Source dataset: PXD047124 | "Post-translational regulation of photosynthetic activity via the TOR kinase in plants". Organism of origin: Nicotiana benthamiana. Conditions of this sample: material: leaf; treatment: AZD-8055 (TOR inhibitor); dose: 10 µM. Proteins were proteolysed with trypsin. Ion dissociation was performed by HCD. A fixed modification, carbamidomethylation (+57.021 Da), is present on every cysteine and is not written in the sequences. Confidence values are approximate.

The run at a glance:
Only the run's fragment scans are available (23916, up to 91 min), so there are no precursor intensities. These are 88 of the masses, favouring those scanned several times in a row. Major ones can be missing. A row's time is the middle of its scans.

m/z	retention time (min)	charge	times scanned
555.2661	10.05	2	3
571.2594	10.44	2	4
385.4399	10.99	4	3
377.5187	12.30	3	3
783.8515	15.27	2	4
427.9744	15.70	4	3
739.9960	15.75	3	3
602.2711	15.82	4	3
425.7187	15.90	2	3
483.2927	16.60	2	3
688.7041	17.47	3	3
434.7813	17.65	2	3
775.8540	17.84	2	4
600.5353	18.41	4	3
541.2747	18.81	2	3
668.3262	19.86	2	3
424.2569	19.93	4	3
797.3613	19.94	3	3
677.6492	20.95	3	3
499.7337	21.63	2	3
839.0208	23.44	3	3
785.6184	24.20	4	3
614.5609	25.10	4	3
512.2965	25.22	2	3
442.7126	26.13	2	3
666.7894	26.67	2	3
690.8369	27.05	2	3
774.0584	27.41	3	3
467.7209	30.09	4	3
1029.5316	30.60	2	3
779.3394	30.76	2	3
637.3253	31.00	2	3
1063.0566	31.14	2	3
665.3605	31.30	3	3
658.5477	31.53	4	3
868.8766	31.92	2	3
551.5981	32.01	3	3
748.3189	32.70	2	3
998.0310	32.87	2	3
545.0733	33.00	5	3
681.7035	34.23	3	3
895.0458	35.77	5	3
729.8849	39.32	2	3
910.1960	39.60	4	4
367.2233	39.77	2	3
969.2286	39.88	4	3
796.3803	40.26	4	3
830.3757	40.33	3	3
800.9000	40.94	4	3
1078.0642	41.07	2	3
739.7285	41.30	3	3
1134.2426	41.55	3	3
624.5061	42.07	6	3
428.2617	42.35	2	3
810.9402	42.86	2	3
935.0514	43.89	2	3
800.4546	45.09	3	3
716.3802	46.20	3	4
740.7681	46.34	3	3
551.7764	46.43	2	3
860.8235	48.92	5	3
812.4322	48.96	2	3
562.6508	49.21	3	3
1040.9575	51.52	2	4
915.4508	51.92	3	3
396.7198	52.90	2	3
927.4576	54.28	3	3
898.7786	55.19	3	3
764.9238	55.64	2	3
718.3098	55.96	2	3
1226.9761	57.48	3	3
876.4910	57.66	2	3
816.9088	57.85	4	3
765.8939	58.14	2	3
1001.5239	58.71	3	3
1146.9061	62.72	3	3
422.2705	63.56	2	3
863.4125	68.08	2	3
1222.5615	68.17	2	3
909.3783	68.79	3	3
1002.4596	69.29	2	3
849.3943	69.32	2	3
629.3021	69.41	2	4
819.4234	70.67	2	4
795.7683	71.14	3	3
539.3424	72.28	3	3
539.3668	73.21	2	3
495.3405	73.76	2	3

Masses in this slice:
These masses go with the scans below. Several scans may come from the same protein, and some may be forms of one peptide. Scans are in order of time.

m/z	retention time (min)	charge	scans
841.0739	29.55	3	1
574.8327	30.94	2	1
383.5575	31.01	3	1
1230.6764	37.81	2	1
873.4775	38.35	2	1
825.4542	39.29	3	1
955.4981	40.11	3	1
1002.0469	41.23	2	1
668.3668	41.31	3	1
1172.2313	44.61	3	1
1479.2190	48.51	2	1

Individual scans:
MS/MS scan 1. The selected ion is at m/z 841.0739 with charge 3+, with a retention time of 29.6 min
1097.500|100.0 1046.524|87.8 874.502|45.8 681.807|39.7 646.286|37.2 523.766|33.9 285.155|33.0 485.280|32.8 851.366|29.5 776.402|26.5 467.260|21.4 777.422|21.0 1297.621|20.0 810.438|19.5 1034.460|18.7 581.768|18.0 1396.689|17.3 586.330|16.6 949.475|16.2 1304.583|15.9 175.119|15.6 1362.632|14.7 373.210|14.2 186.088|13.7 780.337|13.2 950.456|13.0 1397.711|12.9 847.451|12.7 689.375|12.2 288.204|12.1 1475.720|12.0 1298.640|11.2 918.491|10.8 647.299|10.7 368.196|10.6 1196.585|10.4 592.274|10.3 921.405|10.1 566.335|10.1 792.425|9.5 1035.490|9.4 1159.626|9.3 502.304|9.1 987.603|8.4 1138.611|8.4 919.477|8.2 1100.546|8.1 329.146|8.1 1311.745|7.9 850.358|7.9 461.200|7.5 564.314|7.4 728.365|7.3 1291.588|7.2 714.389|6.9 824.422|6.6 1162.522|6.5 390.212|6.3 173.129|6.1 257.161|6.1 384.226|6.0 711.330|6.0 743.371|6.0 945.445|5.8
Suggested sequence: SVEMHHEALQEALPGDNVGFNVK
Posterior probability: 0.90
From: Elongation factor 1-alpha (P43643, Nicotiana tabacum)
Assigned peaks:
int. QEA 329.146
b8++ 461.200
y10++ 523.766
y5 564.314
b10++ 581.768
b11++ 646.286
b12++ 681.807
y7 777.422
b7 850.358
b8 921.405
y9 949.475
b9 1034.460
y10 1046.524
y11 1159.626
b10 1162.522
b11 1291.588
b12 1362.632
b13 1475.720

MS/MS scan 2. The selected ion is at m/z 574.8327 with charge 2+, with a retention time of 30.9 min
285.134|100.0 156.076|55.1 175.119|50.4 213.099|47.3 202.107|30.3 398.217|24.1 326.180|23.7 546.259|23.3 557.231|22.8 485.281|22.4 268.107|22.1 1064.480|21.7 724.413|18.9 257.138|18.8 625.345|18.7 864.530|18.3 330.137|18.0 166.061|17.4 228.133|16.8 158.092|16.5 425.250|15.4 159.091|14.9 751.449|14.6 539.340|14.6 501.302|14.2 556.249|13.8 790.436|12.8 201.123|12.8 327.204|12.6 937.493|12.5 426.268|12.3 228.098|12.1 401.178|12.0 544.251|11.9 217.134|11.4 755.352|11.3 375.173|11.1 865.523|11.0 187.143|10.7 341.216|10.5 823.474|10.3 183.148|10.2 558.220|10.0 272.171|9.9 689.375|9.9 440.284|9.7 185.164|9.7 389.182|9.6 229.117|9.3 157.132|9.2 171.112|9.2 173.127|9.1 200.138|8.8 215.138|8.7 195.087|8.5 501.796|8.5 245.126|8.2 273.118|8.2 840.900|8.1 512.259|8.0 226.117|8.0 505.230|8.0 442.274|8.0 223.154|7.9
Suggested sequence: FHINIVVIGH
Posterior probability: 0.99
From: Elongation factor 1-alpha (P43643, Nicotiana tabacum)
Assigned peaks:
y1 156.076
y2-H2O 195.087
y2 213.099
a2 257.138
b2 285.134
y3 326.180
int. NIV 327.204
int. INI 341.216
b3 398.217
y4 425.250
int. NIVV 426.268
int. INIV 440.284
y9++ 501.302
b4 512.259
b5 625.345
b6 724.413
y7 751.449
b7 823.474
y8 864.530

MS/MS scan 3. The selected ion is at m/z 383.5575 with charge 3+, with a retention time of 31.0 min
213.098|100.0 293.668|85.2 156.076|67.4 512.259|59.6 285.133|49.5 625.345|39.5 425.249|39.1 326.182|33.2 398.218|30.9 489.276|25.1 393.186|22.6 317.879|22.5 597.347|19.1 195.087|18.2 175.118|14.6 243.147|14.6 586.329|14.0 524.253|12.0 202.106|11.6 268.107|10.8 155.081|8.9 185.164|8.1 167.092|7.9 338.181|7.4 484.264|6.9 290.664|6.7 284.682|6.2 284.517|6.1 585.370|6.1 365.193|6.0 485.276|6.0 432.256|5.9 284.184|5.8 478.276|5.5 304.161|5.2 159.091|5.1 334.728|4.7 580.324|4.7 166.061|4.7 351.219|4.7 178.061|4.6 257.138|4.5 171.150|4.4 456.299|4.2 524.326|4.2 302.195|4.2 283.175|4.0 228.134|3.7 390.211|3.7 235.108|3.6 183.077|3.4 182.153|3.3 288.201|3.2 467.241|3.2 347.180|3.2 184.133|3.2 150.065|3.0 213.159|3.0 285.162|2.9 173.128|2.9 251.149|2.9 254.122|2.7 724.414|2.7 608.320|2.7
The same neutral mass as scan 2, at another charge and at about the same time. Shared peaks include scan 2's b3, b4, b5, b6, y1, y2, y3 and y4.
Suggested sequence: FHINIVVIGH
Posterior probability: 0.99
From: Elongation factor 1-alpha (P43643, Nicotiana tabacum)
Assigned peaks:
y1 156.076
int. IV-CO 185.164
y2-H2O 195.087
y2 213.098
int. IV 213.159
int. IN 228.134
int. HI 251.149
a2 257.138
b2 285.133
y3 326.182
int. HIN 365.193
b3 398.218
y4 425.249
int. HINI 478.276
a4 484.264
b4 512.259
a5 597.347
b5-NH3 608.320
b5 625.345
b6 724.414

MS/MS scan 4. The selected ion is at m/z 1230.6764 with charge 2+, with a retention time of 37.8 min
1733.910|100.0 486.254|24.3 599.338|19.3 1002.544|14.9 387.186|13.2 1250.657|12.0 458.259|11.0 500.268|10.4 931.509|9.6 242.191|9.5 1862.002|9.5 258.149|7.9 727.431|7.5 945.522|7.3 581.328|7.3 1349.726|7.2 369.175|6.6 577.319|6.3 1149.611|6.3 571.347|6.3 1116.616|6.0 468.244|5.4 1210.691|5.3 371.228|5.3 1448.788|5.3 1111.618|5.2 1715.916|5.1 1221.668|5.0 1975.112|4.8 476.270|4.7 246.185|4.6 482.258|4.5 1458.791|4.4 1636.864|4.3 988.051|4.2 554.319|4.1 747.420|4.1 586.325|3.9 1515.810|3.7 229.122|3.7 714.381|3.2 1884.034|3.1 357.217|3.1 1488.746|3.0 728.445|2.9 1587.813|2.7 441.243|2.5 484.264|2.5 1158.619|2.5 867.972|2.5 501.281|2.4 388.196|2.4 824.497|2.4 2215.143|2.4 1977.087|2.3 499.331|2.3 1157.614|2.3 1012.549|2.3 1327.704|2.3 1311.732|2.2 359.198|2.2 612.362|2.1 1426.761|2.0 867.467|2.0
Suggested sequence: VETGVLKPGMVVTFGPTGLTTEVK
Posterior probability: 0.99
From: Elongation factor 1-alpha (P43643, Nicotiana tabacum)
Assigned peaks:
b2 229.122
y2 246.185
y3-H2O 357.217
b4-H2O 369.175
int. TGVL 371.228
b4 387.186
y4-H2O 458.259
b5-H2O 468.244
y4 476.270
b5 486.254
a6 571.347
y5 577.319
b6-H2O 581.328
b6 599.338
b7 727.431
y7 747.420
b8 824.497
y17++ 867.467
y17++ 13C 867.972
y18++ 931.509
y9 945.522
y19++ 988.051
y10 1002.544
b10 1012.549
b11 1111.618
y22++ 1116.616
y11 1149.611
b23++ 1157.614
b12 1210.691
precursor-H2O++ 1221.668
y12 1250.657
b13 1311.732
y13 1349.726
y14 1448.788
b14 1458.791
b15 1515.810
y16 1636.864
y17-H2O 1715.916
y17 1733.910
y18 1862.002
b19 1884.034
y19 1975.112
b22 2215.143

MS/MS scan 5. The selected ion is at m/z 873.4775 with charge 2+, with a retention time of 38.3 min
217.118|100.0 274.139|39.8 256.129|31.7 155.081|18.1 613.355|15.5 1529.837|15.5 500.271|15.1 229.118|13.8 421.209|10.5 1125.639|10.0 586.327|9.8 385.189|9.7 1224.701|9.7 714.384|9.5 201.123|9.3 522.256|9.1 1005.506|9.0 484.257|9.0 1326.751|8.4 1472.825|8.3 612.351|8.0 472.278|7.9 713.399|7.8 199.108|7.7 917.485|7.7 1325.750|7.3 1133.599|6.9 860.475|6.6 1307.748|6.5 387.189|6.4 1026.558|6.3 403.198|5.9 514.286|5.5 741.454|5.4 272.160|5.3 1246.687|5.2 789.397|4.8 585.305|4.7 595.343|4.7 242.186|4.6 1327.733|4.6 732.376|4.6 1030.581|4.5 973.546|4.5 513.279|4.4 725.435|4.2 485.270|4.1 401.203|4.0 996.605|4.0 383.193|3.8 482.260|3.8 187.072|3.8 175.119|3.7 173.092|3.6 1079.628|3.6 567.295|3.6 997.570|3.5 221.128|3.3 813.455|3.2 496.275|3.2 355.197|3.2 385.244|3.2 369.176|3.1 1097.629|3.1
Suggested sequence: VETGLVKPGMLVTFGPT
Posterior probability: 0.60
Lower-ranked matches: VETGVLKPGMLVTFGPT, 0.15
These differ by one swap of neighbours.
Assigned peaks, taking the likeliest candidate:
int. PG 155.081
y2-H2O 199.108
a2 201.123
y2 217.118
b2 229.118
y3-H2O 256.129
int. TGL 272.160
y3 274.139
b4-H2O 369.176
b4 387.189
int. ETGL 401.203
y4-H2O 403.198
y4 421.209
a5 472.278
b5-H2O 482.260
b5 500.271
y5 522.256
b11 1125.639
b12 1224.701
y12 1246.687
b13-H2O 1307.748
b13 1325.750
b13 13C 1326.751
b14 1472.825
b15 1529.837

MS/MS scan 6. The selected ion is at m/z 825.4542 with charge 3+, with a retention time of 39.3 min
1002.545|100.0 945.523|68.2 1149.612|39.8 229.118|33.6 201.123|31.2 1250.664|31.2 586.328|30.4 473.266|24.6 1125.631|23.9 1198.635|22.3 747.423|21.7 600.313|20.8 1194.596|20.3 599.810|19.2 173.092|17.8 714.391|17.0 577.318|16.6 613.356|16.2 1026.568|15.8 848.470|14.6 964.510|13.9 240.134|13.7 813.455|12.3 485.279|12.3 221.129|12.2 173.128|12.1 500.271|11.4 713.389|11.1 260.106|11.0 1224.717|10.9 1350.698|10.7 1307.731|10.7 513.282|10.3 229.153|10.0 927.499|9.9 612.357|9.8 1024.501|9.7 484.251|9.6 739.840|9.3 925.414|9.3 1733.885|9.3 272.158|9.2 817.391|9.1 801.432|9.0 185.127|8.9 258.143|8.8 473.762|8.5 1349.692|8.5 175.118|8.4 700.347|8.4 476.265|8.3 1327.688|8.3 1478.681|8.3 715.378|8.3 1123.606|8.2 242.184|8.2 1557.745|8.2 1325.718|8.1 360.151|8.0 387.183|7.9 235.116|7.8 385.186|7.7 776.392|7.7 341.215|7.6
Suggested sequence: VETGVLKPGMLVTFGPTGLTTEVK
Posterior probability: 0.90
From: a variant or close relative of Elongation factor 1-alpha (P43643, Nicotiana tabacum)
Assigned peaks:
a2 201.123
b2 229.118
y2-NH3 229.153
int. TGV-H2O 240.134
int. LK 242.184
int. TGV 258.143
int. TGL 272.158
b4 387.183
y9++ 473.266
y5 577.318
y7 747.423
y8 848.470
y9 945.523
y10 1002.545
b11 1125.631
y11 1149.612
y12 1250.664
b13-H2O 1307.731

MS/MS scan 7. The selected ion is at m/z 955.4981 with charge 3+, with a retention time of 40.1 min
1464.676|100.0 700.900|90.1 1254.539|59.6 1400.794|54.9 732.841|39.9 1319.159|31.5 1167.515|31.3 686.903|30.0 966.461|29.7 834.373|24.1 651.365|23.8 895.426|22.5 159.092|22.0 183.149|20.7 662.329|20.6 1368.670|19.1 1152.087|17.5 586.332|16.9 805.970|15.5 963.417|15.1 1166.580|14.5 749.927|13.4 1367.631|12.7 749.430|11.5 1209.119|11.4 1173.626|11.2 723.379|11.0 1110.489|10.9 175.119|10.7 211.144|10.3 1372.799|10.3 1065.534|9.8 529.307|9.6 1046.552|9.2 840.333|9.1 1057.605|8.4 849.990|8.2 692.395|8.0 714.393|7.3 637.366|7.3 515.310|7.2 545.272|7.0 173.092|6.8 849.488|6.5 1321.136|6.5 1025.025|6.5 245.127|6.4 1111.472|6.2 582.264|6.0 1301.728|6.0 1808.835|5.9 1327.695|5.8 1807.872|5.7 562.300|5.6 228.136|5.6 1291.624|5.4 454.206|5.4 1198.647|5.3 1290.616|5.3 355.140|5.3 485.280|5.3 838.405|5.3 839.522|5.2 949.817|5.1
Suggested sequence: KVGYNPDK[+42.0470]IPFVPISGFEGDNMIER
Posterior probability: 0.65
From: Elongation factor 1-alpha (P43643, Nicotiana tabacum), if the peptide is right
Assigned peaks:
y1 175.119
b2-NH3 211.144
int. PF 245.127
b9++ 529.307
b5-NH3 545.272
b5 562.300
b11++ 651.365
y5 662.329
b12-NH3++ 692.395
b12++ 700.900
y13++ 732.841
b13++ 749.430
b13++ 13C 749.927
b14++ 805.970
y7 834.373
b15++ 849.488
b15++ 13C 849.990
y16-H2O++ 895.426
precursor-NH3+++ 949.817
y8 963.417
b9 1057.605
y9 1110.489
y20++ 1152.087
y10 1167.515
y21++ 1209.119
y11 1254.539
b11 1301.728
y23++ 1319.159
y12 1367.631
y24++ 1368.670
a12 1372.799
b12 1400.794
y13 1464.676
y16 1807.872

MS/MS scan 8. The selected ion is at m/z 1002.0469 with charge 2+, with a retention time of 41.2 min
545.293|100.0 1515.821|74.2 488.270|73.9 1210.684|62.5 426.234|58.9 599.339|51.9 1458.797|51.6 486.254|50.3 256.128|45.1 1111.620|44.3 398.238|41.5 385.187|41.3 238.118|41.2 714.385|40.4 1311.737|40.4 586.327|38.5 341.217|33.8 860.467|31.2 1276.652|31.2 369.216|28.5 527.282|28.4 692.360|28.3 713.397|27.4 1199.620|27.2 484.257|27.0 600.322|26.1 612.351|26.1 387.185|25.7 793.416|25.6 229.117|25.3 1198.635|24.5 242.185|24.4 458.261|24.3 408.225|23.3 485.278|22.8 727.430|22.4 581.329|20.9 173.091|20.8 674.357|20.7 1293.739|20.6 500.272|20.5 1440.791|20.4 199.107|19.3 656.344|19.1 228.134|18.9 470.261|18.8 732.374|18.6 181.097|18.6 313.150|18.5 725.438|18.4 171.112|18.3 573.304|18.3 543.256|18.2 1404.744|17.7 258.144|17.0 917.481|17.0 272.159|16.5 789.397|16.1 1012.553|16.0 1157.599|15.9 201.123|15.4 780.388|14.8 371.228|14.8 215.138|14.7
Relative to scan 4, the neutral mass is about 457.26 Da lighter. The peaks in common include scan 4's b6, b7, b10, b11, b12, b13, b14 and b15. Shifted by that mass: that scan's y9 to 488.270 (y5 here), y10 to 545.293 (y6 here), y11 to 692.360 (y7 here), y12 to 793.416 (y8 here), y17 to 1276.652 (y13 here).
Suggested sequence: VETGVLKPGMVVTFGPTGLT
Posterior probability: 0.99
From: Elongation factor 1-alpha (P43643, Nicotiana tabacum)
Assigned peaks:
int. GL 171.112
int. PT-H2O 181.097
int. PT 199.107
a2 201.123
y2-H2O 215.138
b2 229.117
int. GPT-H2O 238.118
int. LK 242.185
int. GPT 256.128
int. TGV 258.144
y3-H2O 272.159
int. GPTG 313.150
int. PTGL 369.216
int. TGVL 371.228
int. PGMV 385.187
b4 387.185
a5 458.261
y5-H2O 470.261
int. PGMVV 484.257
b5 486.254
y5 488.270
y6-H2O 527.282
y6 545.293
b6-H2O 581.329
b6 599.339
y7-H2O 674.357
y7 692.360
b7 727.430
y8 793.416
b10 1012.553
b11 1111.620
b12 1210.684
y13 1276.652
b13 1311.737
y14 1404.744
b14-H2O 1440.791
b14 1458.797
b15 1515.821

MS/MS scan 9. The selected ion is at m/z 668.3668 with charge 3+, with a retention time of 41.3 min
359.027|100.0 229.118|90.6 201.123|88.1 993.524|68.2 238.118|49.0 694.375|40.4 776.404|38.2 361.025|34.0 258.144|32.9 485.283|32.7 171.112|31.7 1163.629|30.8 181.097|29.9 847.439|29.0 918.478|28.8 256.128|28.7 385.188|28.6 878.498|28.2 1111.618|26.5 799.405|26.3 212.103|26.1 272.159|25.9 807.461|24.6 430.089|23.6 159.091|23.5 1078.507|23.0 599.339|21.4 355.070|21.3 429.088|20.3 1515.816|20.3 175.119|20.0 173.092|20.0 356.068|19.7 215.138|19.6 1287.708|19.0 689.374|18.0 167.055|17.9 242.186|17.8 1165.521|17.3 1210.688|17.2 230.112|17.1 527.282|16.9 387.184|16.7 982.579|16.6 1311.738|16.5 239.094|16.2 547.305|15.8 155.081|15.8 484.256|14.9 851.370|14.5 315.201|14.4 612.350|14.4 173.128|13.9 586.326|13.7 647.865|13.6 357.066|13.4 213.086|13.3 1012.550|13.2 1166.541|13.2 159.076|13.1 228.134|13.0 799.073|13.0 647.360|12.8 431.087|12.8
The same neutral mass as scan 8, at another charge and at about the same time. Shared peaks include that scan's b2, b4, b6, b10, b11, b12, b13 and b15.
Suggested sequence: VETGVLKPGMVVTFGPTGLT
Posterior probability: 0.90
From: Elongation factor 1-alpha (P43643, Nicotiana tabacum)
Assigned peaks:
a2 201.123
y2-H2O 215.138
b2 229.118
int. GPT-H2O 238.118
int. GPT 256.128
int. TGV 258.144
y3-H2O 272.159
int. PGMV 385.188
b4 387.184
int. PGMVV 484.256
y6-H2O 527.282
b11-H2O++ 547.305
b6 599.339
b13-H2O++ 647.360
b13-NH3++ 647.865
y14-NH3++ 694.375
b8-NH3 807.461
b10 1012.550
b11 1111.618
b12 1210.688
b13 1311.738
b15 1515.816

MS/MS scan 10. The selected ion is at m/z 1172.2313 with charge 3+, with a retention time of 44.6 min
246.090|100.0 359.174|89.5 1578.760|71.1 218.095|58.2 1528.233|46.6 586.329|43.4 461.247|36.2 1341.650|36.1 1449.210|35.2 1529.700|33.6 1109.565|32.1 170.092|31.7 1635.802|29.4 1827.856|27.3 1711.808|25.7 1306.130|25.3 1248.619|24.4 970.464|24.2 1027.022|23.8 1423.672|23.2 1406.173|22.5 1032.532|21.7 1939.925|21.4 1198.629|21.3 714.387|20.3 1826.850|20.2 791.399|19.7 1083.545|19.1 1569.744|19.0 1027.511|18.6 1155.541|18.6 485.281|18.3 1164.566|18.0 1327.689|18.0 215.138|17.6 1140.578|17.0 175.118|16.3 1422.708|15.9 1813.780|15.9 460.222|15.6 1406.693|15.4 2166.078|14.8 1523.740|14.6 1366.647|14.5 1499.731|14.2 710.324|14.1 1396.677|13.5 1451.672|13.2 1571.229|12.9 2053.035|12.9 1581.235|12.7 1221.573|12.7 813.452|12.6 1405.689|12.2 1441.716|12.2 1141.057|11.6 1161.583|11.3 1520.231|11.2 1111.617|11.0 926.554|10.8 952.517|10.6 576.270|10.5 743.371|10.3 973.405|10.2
Suggested sequence: NMITGTSQADCAVLIIDSTTGGFEAGISKDGQTR
Posterior probability: 0.99
From: Elongation factor 1-alpha (P43643, Nicotiana tabacum)
Assigned peaks:
y1 175.118
int. IT 215.138
a2 218.095
b2 246.090
b3 359.174
b4 460.222
y4 461.247
y5 576.270
y7 791.399
y19++ 970.464
y20++ 1027.022
y10 1032.532
y21++ 1083.545
y11 1161.583
y24++ 1248.619
y25++ 1306.130
y26++ 1341.650
y27-H2O++ 1396.677
y27++ 1405.689
y14 1422.708
y28++ 1449.210
y29++ 1499.731
y15 1523.740
y30++ 1528.233
y31-H2O++ 1569.744
y31++ 1578.760
y17 1711.808
y18 1826.850
y18 13C 1827.856
y19 1939.925
y20 2053.035
y21 2166.078

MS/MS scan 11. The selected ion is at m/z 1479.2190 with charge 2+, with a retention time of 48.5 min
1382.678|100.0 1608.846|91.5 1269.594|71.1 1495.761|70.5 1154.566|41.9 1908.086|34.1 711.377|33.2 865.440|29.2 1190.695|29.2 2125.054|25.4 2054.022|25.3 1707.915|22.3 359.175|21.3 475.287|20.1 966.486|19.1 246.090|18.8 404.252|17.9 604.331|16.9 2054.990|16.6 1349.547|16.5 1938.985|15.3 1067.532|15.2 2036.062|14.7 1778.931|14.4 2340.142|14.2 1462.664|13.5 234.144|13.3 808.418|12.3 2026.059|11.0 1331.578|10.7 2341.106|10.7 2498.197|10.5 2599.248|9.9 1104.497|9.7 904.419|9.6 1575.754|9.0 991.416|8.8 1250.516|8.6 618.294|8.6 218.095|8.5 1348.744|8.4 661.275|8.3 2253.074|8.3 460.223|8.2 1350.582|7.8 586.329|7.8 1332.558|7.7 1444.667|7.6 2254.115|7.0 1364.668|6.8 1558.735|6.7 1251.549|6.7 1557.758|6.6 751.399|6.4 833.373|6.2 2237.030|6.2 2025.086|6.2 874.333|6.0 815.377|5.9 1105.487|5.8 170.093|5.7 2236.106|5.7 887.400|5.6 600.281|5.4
Compared with scan 10, this peptide measures about 557.25 Da lighter. The peaks in common include scan 10's b2, b3 and b4. Shifted by that mass: scan 10's y7 to 234.144 (y2 here), y10 to 475.287 (y5 here), y11 to 604.331 (y6 here), y14 to 865.440 (y9 here), y15 to 966.486 (y10 here).
Suggested sequence: NMITGTSQADCAVLIIDSTTGGFEAGISK
Posterior probability: 0.99
From: Elongation factor 1-alpha (P43643, Nicotiana tabacum)
Assigned peaks:
a2 218.095
y2 234.144
b2 246.090
b3 359.175
y4 404.252
b4 460.223
y5 475.287
b6-H2O 600.281
y6 604.331
b6 618.294
y7 751.399
y8 808.418
b8-H2O 815.377
b8 833.373
y9 865.440
b9-NH3 887.400
b9 904.419
y10 966.486
y11 1067.532
y12 1154.566
b12 1250.516
y13 1269.594
b13-H2O 1331.578
b13-NH3 1332.558
y14-H2O 1364.668
y14 1382.678
b14-H2O 1444.667
b14 1462.664
y15 1495.761
b15-H2O 1557.758
b15-NH3 1558.735
b15 1575.754
y16 1608.846
y17 1707.915
y18 1778.931
y19 1938.985
y20 2054.022
y21 2125.054
y22-NH3 2236.106
y22 2253.074
y23 2340.142
y25 2498.197
y26 2599.248

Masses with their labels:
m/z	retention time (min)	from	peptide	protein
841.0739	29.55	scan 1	SVEMHHEALQEALPGDNVGFNVK	Elongation factor 1-alpha (P43643)
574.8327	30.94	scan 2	FHINIVVIGH	Elongation factor 1-alpha (P43643)
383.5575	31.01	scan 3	FHINIVVIGH	Elongation factor 1-alpha (P43643)
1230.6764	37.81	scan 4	VETGVLKPGMVVTFGPTGLTTEVK	Elongation factor 1-alpha (P43643)
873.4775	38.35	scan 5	VETGLVKPGMLVTFGPT (uncertain)	-
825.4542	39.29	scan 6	VETGVLKPGMLVTFGPTGLTTEVK	a variant or close relative of Elongation factor 1-alpha (P43643)
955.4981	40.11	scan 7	KVGYNPDK[+42.0470]IPFVPISGFEGDNMIER (uncertain)	Elongation factor 1-alpha (P43643), if the peptide is right
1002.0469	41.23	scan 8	VETGVLKPGMVVTFGPTGLT	Elongation factor 1-alpha (P43643)
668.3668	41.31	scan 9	VETGVLKPGMVVTFGPTGLT	Elongation factor 1-alpha (P43643)
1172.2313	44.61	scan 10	NMITGTSQADCAVLIIDSTTGGFEAGISKDGQTR	Elongation factor 1-alpha (P43643)
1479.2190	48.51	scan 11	NMITGTSQADCAVLIIDSTTGGFEAGISK	Elongation factor 1-alpha (P43643)

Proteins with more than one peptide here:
- Scans 1, 2, 3, 4, 6, 8, 9, 10 and 11: 7 peptides of Elongation factor 1-alpha (P43643, Nicotiana tabacum) or of its close relatives. Scan 7 may belong here too.